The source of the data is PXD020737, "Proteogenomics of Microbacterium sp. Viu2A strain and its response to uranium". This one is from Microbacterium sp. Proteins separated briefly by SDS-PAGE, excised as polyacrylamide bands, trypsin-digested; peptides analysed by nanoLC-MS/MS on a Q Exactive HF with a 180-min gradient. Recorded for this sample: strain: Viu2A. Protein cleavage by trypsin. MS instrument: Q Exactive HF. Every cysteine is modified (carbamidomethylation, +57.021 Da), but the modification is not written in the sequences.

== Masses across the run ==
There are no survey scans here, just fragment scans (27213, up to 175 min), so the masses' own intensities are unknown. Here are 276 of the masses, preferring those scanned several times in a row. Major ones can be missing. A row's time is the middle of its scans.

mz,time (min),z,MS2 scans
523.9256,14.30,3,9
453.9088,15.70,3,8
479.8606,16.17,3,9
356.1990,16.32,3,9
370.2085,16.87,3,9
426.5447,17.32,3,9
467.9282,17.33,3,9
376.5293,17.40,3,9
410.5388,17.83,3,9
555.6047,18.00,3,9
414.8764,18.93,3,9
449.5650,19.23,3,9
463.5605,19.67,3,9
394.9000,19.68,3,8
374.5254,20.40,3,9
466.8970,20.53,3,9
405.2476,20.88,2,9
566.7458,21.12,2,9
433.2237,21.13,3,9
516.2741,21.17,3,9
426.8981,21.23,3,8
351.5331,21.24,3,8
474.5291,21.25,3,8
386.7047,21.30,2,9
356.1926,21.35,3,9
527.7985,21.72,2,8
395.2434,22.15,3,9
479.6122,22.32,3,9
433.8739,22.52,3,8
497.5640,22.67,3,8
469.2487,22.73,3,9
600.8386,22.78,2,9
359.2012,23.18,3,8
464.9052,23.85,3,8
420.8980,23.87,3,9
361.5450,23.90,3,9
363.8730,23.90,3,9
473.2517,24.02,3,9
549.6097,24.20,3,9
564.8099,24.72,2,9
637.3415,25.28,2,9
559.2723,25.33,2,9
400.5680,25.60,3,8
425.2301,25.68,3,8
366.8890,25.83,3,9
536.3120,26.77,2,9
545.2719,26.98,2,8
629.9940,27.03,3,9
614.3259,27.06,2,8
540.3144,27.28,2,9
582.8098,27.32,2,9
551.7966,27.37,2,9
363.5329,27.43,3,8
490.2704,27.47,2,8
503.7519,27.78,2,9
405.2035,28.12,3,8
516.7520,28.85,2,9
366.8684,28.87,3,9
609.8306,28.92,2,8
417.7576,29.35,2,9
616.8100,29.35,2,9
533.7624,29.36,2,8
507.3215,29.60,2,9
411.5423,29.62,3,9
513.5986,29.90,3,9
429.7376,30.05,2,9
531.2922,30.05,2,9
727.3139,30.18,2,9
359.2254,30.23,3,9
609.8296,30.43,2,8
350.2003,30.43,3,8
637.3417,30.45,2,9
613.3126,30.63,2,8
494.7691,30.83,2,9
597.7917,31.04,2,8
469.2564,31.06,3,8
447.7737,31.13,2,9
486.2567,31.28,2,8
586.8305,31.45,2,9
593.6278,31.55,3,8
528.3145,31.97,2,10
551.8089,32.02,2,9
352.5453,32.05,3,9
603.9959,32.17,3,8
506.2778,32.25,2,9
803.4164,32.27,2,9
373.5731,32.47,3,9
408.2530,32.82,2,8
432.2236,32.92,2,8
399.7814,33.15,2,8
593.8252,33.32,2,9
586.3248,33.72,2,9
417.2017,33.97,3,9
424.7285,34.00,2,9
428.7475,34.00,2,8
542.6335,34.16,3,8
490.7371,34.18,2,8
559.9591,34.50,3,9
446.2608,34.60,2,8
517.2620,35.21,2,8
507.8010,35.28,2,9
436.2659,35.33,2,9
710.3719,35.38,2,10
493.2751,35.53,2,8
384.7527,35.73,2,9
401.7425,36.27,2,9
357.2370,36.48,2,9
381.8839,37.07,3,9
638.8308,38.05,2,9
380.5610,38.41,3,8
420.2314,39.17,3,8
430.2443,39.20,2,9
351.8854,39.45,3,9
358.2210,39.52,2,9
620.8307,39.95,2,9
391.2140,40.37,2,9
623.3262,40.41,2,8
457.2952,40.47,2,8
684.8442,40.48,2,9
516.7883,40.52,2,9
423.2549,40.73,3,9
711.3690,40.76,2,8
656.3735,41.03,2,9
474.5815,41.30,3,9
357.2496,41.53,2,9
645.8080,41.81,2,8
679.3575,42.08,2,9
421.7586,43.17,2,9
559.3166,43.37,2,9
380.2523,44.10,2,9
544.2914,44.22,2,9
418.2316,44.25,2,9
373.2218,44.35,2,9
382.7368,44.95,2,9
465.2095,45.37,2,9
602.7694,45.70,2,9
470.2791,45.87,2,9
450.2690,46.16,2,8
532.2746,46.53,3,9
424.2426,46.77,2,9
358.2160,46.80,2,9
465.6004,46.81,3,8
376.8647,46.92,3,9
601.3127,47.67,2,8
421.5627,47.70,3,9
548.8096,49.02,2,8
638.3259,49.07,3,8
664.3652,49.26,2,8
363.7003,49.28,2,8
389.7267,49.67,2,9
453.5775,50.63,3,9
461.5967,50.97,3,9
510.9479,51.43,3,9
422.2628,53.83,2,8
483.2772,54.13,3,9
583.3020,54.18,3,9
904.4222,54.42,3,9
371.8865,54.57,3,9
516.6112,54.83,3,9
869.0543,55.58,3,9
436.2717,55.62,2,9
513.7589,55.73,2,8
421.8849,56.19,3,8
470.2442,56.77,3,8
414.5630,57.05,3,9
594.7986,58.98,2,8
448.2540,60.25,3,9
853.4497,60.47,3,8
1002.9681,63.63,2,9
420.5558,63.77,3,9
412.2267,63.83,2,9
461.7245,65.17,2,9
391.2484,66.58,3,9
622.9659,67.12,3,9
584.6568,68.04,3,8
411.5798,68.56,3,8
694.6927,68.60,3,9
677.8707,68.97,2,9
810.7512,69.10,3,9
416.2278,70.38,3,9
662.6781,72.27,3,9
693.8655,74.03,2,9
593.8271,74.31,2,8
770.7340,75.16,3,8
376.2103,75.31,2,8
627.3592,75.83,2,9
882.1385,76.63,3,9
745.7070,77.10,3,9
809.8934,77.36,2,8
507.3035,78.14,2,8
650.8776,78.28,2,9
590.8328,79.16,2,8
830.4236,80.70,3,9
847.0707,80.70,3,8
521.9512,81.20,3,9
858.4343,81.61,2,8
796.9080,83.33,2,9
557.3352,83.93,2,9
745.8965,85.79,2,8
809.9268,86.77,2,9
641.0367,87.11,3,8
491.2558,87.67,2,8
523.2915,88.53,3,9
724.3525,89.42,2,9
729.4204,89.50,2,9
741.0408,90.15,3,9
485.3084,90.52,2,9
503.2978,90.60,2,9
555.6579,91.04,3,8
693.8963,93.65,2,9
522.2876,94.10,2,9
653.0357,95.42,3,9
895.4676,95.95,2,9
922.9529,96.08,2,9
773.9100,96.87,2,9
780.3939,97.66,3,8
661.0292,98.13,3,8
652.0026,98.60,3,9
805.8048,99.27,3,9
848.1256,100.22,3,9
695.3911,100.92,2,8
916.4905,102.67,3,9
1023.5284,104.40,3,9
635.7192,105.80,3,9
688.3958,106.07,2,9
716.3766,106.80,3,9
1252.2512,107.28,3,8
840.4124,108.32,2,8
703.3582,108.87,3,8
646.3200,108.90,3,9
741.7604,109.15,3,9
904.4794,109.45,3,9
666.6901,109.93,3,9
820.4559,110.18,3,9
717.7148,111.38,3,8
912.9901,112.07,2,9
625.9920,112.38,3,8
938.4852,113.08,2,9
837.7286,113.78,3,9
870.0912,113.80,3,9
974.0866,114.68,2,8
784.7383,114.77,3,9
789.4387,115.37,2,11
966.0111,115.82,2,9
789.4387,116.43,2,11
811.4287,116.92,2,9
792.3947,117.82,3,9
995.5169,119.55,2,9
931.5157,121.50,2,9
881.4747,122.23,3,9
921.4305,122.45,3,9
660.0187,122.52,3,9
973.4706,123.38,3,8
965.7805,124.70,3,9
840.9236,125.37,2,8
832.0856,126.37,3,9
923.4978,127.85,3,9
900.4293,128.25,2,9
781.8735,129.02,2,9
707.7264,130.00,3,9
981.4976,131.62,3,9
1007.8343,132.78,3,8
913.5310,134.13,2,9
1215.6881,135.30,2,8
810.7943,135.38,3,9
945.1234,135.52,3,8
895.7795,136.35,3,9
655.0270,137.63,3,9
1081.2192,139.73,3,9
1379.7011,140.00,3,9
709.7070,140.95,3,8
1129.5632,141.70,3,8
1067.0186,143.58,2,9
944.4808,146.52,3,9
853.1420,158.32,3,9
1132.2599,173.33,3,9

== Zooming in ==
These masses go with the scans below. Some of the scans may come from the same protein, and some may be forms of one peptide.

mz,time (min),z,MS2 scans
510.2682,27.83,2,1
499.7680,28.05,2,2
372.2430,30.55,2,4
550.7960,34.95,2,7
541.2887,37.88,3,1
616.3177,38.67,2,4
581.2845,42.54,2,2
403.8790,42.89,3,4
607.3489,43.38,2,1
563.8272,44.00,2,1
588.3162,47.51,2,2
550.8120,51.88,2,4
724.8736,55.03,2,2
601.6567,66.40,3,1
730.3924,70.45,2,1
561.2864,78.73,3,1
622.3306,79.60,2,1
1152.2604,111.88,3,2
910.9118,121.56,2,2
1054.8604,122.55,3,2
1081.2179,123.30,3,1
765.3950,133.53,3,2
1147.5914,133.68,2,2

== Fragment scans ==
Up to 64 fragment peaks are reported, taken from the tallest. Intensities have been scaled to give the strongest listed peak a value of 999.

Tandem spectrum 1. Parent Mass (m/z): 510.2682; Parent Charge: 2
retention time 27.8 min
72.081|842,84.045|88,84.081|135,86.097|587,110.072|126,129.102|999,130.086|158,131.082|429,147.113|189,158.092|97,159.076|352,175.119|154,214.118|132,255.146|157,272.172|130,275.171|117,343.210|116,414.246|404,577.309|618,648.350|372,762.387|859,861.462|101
Annotation: {"762.387": "y7", "72.081": "Imm-V", "577.309": "y5", "131.082": "a2", "414.246": "y4", "648.350": "y6", "159.076": "b2", "255.146": "y2-NH3", "175.119": "y1", "214.118": "internal VN", "272.172": "y2", "343.210": "y3", "861.462": "y8", "158.092": "y1-NH3"}
Suggested sequence: SAVNAYAAPR (confident)
From: NAD(P)-dependent alcohol dehydrogenase (NMQ05_02430, A0ACD4B7N1, Microbacterium maritypicum)

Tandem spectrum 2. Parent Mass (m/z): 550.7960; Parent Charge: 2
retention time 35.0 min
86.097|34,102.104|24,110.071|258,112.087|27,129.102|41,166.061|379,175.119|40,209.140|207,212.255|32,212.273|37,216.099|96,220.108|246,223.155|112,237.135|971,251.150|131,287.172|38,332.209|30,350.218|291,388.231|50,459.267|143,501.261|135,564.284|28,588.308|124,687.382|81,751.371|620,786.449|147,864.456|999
Annotation: {"864.456": "y8", "237.135": "b2", "751.371": "y7", "350.218": "b3", "110.071": "Imm-H", "209.140": "a2", "459.267": "y5", "501.261": "y9 2+", "251.150": "internal HL", "588.308": "y6", "223.155": "internal HL-CO", "388.231": "y4", "175.119": "y1", "86.097": "Imm-L/I", "332.209": "b3-H2O", "112.087": "Imm-R-NH3"}
Suggested sequence: VHLYEAGVGR (confident)
From: Hemagglutinin (PWF71_10790, A0AAJ5SJY6, Microbacterium maritypicum)

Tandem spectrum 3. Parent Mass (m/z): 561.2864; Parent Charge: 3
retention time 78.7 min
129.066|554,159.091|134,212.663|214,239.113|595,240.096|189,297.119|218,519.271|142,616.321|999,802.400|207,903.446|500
Annotation: {"616.321": "y5", "239.113": "internal TH", "903.446": "y7", "297.119": "b3-H2O", "802.400": "y6", "240.096": "b2-H2O", "519.271": "y4", "159.091": "Imm-W"}
Suggested sequence: EQGLITHTWPSAWR (probable)
From: Hemagglutinin (PWF71_10790, A0AAJ5SJY6, Microbacterium maritypicum)

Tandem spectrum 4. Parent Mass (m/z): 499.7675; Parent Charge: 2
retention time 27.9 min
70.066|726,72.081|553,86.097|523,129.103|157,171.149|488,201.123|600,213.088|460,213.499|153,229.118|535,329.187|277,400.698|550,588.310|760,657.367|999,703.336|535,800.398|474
Annotation: {"588.310": "y5", "70.066": "Imm-P", "72.081": "Imm-V", "400.698": "y7 2+", "703.336": "y6", "171.149": "a2", "800.398": "y7", "213.088": "internal PD"}
Suggested sequence: VVPDVGEQR (probable)
From: Exodeoxyribonuclease 7 large subunit (xseA, A0A4Y4B819, Microbacterium maritypicum)

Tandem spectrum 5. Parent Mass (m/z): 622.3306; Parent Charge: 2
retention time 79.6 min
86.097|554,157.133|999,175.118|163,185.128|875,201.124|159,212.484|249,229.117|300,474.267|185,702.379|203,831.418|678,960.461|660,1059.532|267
Annotation: {"157.133": "a2", "185.128": "b2", "831.418": "y7", "960.461": "y8", "86.097": "Imm-L/I", "229.117": "internal VE", "1059.532": "y9", "702.379": "y6", "474.267": "y4", "175.118": "y1", "201.124": "internal VE-CO"}
Suggested sequence: ALVEELDLADR (confident)
From: a variant or close relative of Protoporphyrinogen oxidase (MLI01_23520, A0A4Y4BBJ8, Microbacterium maritypicum)

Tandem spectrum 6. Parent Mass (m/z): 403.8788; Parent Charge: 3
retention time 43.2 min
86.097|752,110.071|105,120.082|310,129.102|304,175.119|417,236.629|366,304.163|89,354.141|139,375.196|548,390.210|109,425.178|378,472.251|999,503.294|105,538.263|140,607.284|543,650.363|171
Annotation: {"472.251": "y4", "86.097": "Imm-L/I", "375.196": "y3", "607.284": "b6-H2O", "175.119": "y1", "425.178": "b4", "236.629": "y4 2+", "538.263": "b5", "354.141": "b3", "110.071": "Imm-H", "304.163": "y2"}
Suggested sequence: DTHALSLPAER (confident)
From: Phosphoglucomutase (Alpha-D-glucose-1,6-bisphosphate-dependent) (pgm, A0ACD4B4C6, Microbacterium maritypicum)

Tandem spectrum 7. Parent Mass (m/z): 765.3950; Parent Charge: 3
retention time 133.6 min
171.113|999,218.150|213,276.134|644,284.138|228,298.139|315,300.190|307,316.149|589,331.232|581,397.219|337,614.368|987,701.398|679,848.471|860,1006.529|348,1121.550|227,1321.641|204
Annotation: {"171.113": "b2", "614.368": "y5", "848.471": "y7", "701.398": "y6", "276.134": "internal FQ", "316.149": "internal LDS", "331.232": "y3", "1006.529": "y9", "298.139": "internal LDS-H2O", "300.190": "internal SLV", "284.138": "internal PW", "1121.550": "y10", "218.150": "y2", "1321.641": "y12"}
Suggested sequence: AVLDSLVFQEADGTFSPWLAK (probable)
From: ABC transporter substrate-binding protein (NMQ05_07610, A0ACD4BA90, Microbacterium maritypicum)

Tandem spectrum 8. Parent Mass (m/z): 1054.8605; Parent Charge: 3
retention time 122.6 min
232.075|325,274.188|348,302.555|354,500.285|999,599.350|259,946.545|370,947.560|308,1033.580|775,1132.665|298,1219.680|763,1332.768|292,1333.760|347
Annotation: {"500.285": "y4", "1033.580": "y9", "1219.680": "y11", "946.545": "y8", "274.188": "y2", "1333.760": "y12 isotope", "232.075": "b2", "1132.665": "y10", "1332.768": "y12", "599.350": "y5"}
Suggested sequence: ACEEQGIGLEDASDELLLSVSPHLVPEVR (probable)
From: Argininosuccinate lyase (argH, A0A4Y4B697, Microbacterium maritypicum)

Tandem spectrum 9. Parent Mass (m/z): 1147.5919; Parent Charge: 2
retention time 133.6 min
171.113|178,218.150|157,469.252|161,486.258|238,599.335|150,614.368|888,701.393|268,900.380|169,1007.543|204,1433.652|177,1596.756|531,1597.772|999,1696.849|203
Same neutral mass as scan 7, at another charge and at about the same time. The peaks in common include that scan's b2, y2, y5 and y6.
Annotation: {"1597.772": "y14 isotope", "614.368": "y5", "1596.756": "y14", "701.393": "y6", "486.258": "b5", "171.113": "b2", "218.150": "y2", "599.335": "b6"}
Suggested sequence: AVLDSLVFQEADGTFSPWLAK (probable)
From: ABC transporter substrate-binding protein (NMQ05_07610, A0ACD4BA90, Microbacterium maritypicum)

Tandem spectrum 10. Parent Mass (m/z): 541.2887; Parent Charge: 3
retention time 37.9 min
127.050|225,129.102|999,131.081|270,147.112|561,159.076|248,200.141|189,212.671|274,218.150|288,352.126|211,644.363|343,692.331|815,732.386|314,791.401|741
Annotation: {"129.102": "y1-H2O", "692.331": "b6", "791.401": "b7", "147.112": "y1", "732.386": "y7", "218.150": "y2"}
Suggested sequence: ARYTEAVVDAEAKAK (probable)
From: Acyl-CoA carboxylase subunit beta (PWF71_05670, A0AAJ5VDB9, Microbacterium maritypicum)

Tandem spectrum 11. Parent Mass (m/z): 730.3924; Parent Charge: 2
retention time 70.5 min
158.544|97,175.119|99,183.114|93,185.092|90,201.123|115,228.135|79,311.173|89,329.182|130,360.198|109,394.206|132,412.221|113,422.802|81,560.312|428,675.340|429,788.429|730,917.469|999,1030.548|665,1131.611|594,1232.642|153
Annotation: {"917.469": "y8", "788.429": "y7", "1030.548": "y9", "1131.611": "y10", "675.340": "y6", "560.312": "y5", "1232.642": "y11", "329.182": "b4", "201.123": "internal VT", "412.221": "b5-H2O", "360.198": "y3", "175.119": "y1", "183.114": "internal VT-H2O", "311.173": "b4-H2O", "228.135": "b3"}
Suggested sequence: AGVTTLELDTVANR (confident)
From: Methionine aminopeptidase (map_1, A0A4Y4B157, Microbacterium maritypicum)

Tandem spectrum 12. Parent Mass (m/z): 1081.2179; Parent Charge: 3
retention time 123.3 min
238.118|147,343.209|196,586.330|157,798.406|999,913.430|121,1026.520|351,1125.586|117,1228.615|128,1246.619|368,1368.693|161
Annotation: {"798.406": "y8", "1246.619": "b13", "1026.520": "y10", "343.209": "y3", "1368.693": "y13", "586.330": "y6", "1228.615": "b13-H2O", "913.430": "y9", "1125.586": "y11"}
Suggested sequence: APIGAFESLTSTAPGTVTATGWVLDPDTAAPAR (probable)
From: Hemagglutinin (PWF71_10790, A0AAJ5SJY6, Microbacterium maritypicum)

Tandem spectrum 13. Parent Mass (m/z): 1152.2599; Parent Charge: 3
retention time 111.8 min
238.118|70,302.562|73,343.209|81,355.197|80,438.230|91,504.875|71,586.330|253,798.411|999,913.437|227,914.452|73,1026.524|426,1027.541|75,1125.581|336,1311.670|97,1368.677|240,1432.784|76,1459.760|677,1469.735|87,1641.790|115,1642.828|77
Relative to scan 12, this peptide measures about 213.13 Da heavier. The peaks in common include scan 12's y3, y6, y8, y9, y10, y11 and y13. Moved by the same mass: that scan's b13 to 1459.760 (b15 here).
Annotation: {"798.411": "y8", "1459.760": "b15", "1026.524": "y10", "1125.581": "y11", "586.330": "y6", "1368.677": "y13", "913.437": "y9", "1311.670": "y12", "1469.735": "y14", "343.209": "y3", "355.197": "internal PGTV"}
Suggested sequence: GRAPIGAFESLTSTAPGTVTATGWVLDPDTAAPAR (probable)
From: Hemagglutinin (PWF71_10790, A0AAJ5SJY6, Microbacterium maritypicum)

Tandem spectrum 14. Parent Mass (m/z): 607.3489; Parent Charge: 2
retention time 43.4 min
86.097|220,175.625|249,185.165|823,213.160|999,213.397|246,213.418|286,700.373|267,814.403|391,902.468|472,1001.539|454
Annotation: {"213.160": "b2", "185.165": "a2", "902.468": "y10", "1001.539": "y11", "700.373": "y8", "86.097": "Imm-L/I"}
Suggested sequence: LVVTTGGTGVGPR (probable)
From: Molybdopterin-binding protein (PWF71_01995, A0AAJ5VC10, Microbacterium maritypicum)

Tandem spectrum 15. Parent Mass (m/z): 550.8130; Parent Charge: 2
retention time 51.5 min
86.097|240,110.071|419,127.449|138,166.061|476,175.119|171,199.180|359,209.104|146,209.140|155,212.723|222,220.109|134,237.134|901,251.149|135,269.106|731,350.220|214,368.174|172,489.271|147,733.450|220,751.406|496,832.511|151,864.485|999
Annotation: {"864.485": "y8", "237.134": "b2", "751.406": "y7", "110.071": "Imm-H", "86.097": "Imm-L/I", "350.220": "b3", "175.119": "y1", "209.140": "a2", "489.271": "y5", "251.149": "internal HL"}
Suggested sequence: VHLYVGSIGR (probable)
From: Hemagglutinin (PWF71_10790, A0AAJ5SJY6, Microbacterium maritypicum)

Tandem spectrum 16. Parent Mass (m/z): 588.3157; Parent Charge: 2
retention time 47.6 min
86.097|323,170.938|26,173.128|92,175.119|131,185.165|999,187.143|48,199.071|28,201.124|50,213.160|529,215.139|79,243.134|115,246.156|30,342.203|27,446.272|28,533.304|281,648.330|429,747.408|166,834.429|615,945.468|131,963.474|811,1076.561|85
Annotation: {"185.165": "a2", "963.474": "y9", "834.429": "y8", "213.160": "b2", "648.330": "y6", "86.097": "Imm-L/I", "533.304": "y5", "175.119": "y1", "945.468": "y9-H2O", "243.134": "internal LE", "173.128": "internal SI-CO", "1076.561": "y10", "215.139": "internal LE-CO", "201.124": "internal SI", "246.156": "y2", "446.272": "y4", "342.203": "b3"}
Suggested sequence: VLESVDSSIAR (confident)
From: 3-hydroxyacyl-CoA dehydrogenase family protein (PWF71_05105, A0AAJ6AQP4, Microbacterium maritypicum)

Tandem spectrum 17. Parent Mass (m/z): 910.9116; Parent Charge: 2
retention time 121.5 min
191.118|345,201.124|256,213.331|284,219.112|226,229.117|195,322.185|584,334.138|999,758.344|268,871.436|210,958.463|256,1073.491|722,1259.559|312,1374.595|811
Annotation: {"334.138": "b3", "1374.595": "y11", "1073.491": "y9", "322.185": "y2", "191.118": "a2", "1259.559": "y10", "758.344": "y6", "201.124": "internal SL", "958.463": "y8", "219.112": "b2", "871.436": "y7", "229.117": "internal DI"}
Suggested sequence: FADIDWDSLTGYDFR (confident)
From: Phosphoglucomutase (Alpha-D-glucose-1,6-bisphosphate-dependent) (pgm, A0ACD4B4C6, Microbacterium maritypicum)

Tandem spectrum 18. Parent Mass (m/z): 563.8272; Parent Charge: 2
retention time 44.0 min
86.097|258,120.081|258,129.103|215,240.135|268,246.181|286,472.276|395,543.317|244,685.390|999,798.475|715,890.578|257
Annotation: {"685.390": "y7", "798.475": "y8", "472.276": "y4", "246.181": "y2", "240.135": "b3-H2O", "86.097": "Imm-L/I", "543.317": "y5", "129.103": "a2"}
Suggested sequence: VGTALAAAPEVK (probable)
From: Lrp/AsnC family transcriptional regulator (NMQ05_18085, A0ACD4B682, Microbacterium maritypicum)

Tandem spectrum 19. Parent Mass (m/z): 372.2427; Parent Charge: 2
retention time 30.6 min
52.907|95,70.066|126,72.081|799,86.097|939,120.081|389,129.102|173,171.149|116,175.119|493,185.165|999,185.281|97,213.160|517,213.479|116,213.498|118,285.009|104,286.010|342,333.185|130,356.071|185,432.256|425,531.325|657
Annotation: {"185.165": "a2", "86.097": "Imm-L/I", "72.081": "Imm-V", "531.325": "y5", "213.160": "b2", "175.119": "y1", "432.256": "y4", "333.185": "y3"}
Suggested sequence: VLVVSAR (probable)
From: AAA family ATPase (PWF71_12555, A0AAJ5VEP0, Microbacterium maritypicum)

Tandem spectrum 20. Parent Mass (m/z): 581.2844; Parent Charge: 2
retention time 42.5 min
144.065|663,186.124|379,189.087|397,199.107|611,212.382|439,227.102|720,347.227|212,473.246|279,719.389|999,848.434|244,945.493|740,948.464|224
Annotation: {"719.389": "y7", "945.493": "y9", "227.102": "internal PE", "199.107": "internal TP", "189.087": "a2", "473.246": "y9 2+", "848.434": "y8", "347.227": "y3"}
Suggested sequence: DTPESGIDISK (probable)
From: AAA family ATPase (PWF71_12555, A0AAJ5VEP0, Microbacterium maritypicum)

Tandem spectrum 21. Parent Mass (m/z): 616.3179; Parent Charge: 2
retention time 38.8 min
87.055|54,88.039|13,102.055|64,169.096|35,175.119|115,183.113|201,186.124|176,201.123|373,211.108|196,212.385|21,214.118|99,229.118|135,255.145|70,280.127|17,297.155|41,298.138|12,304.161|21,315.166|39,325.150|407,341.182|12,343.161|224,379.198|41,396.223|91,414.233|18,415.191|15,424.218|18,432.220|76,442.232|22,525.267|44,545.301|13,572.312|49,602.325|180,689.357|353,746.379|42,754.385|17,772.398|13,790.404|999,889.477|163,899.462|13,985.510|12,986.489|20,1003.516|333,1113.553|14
Annotation: {"790.404": "y7", "325.150": "b3-H2O", "201.123": "a2", "689.357": "y6", "1003.516": "y9", "343.161": "b3", "211.108": "b2-H2O", "602.325": "y5", "186.124": "internal VN-CO", "889.477": "y8", "229.118": "b2", "175.119": "y1", "214.118": "internal VN", "432.220": "y3", "102.055": "a1", "87.055": "Imm-N", "525.267": "b5-H2O", "315.166": "a3", "442.232": "b4", "304.161": "y2", "986.489": "y9-NH3", "424.218": "b4-H2O", "414.233": "a4", "415.191": "y3-NH3", "545.301": "y4", "772.398": "y7-H2O", "985.510": "y9-H2O"}
Suggested sequence: EVNVTSGIQER (confident)
From: Hemagglutinin (PWF71_10790, A0AAJ5SJY6, Microbacterium maritypicum)

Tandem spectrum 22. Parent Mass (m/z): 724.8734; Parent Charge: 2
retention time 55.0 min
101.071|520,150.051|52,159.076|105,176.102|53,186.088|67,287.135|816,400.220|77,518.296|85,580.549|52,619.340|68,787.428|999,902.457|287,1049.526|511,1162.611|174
Annotation: {"787.428": "y8", "287.135": "b3", "101.071": "Imm-Q", "1049.526": "y10", "902.457": "y9", "1162.611": "y11", "159.076": "b2", "518.296": "y5", "400.220": "b4", "619.340": "y6", "186.088": "internal GQ"}
Suggested sequence: TGQIFDPATGQVSK (confident)
From: methylmalonate-semialdehyde dehydrogenase (CoA acylating) (F6W70_04280, A0AAD3X3M2, Microbacterium maritypicum)

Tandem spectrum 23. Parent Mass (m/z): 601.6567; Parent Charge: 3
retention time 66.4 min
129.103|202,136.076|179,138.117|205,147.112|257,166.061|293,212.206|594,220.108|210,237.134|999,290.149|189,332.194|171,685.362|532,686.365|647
Annotation: {"237.134": "b2", "147.112": "y1", "129.103": "y1-H2O", "136.076": "Imm-Y", "332.194": "y3"}
Suggested sequence: VHLYEAGVGREFLANK (possible)
From: Hemagglutinin (PWF71_10790, A0AAJ5SJY6, Microbacterium maritypicum), if the peptide is right

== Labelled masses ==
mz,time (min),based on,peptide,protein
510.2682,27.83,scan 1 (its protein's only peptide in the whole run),SAVNAYAAPR,NAD(P)-dependent alcohol dehydrogenase (A0ACD4B7N1) (rests on one peptide)
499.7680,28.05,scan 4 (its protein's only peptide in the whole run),VVPDVGEQR,xseA (rests on one peptide)
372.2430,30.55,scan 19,VLVVSAR,AAA family ATPase (A0AAJ5VEP0)
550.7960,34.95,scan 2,VHLYEAGVGR,Hemagglutinin (A0AAJ5SJY6)
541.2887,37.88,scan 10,ARYTEAVVDAEAKAK,Acyl-CoA carboxylase subunit beta (A0AAJ5VDB9)
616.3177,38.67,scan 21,EVNVTSGIQER,Hemagglutinin (A0AAJ5SJY6)
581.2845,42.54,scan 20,DTPESGIDISK,AAA family ATPase (A0AAJ5VEP0)
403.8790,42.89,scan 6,DTHALSLPAER,pgm
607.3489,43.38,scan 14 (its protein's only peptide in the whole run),LVVTTGGTGVGPR,Molybdopterin-binding protein (A0AAJ5VC10) (rests on one peptide)
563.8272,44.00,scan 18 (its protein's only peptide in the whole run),VGTALAAAPEVK,Lrp/AsnC family transcriptional regulator (A0ACD4B682) (rests on one peptide)
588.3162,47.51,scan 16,VLESVDSSIAR,3-hydroxyacyl-CoA dehydrogenase family protein (A0AAJ6AQP4)
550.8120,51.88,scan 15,VHLYVGSIGR,Hemagglutinin (A0AAJ5SJY6)
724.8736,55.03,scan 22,TGQIFDPATGQVSK,methylmalonate-semialdehyde dehydrogenase (CoA acylating) (A0AAD3X3M2)
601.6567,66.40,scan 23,VHLYEAGVGREFLANK (uncertain),"Hemagglutinin (A0AAJ5SJY6), if the peptide is right"
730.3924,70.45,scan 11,AGVTTLELDTVANR,Methionine aminopeptidase (A0A4Y4B157)
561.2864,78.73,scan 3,EQGLITHTWPSAWR,Hemagglutinin (A0AAJ5SJY6)
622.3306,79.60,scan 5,ALVEELDLADR,a variant or close relative of Protoporphyrinogen oxidase (A0A4Y4BBJ8)
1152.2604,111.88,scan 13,GRAPIGAFESLTSTAPGTVTATGWVLDPDTAAPAR,Hemagglutinin (A0AAJ5SJY6)
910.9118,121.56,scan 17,FADIDWDSLTGYDFR,pgm
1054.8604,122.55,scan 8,ACEEQGIGLEDASDELLLSVSPHLVPEVR,argH
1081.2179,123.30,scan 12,APIGAFESLTSTAPGTVTATGWVLDPDTAAPAR,Hemagglutinin (A0AAJ5SJY6)
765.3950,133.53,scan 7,AVLDSLVFQEADGTFSPWLAK,ABC transporter substrate-binding protein (A0ACD4BA90)
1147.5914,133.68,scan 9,AVLDSLVFQEADGTFSPWLAK,ABC transporter substrate-binding protein (A0ACD4BA90)

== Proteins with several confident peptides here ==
- Scans 2, 3, 12, 13, 15 and 21: 6 peptides of Hemagglutinin (PWF71_10790, A0AAJ5SJY6, Microbacterium maritypicum). These scans cover residues 153-166, 504-548, 649-658 and 714-724 of its 938 residues. Scan 23 may belong here too.
- Scans 6 and 17: 2 peptides of Phosphoglucomutase (Alpha-D-glucose-1,6-bisphosphate-dependent) (pgm, A0ACD4B4C6, Microbacterium maritypicum). These scans cover residues 84-94 and 195-209 of its 547 residues.
- Scans 19 and 20: 2 peptides of AAA family ATPase (PWF71_12555, A0AAJ5VEP0, Microbacterium maritypicum). These scans cover residues 44-54 and 315-321 of its 1222 residues.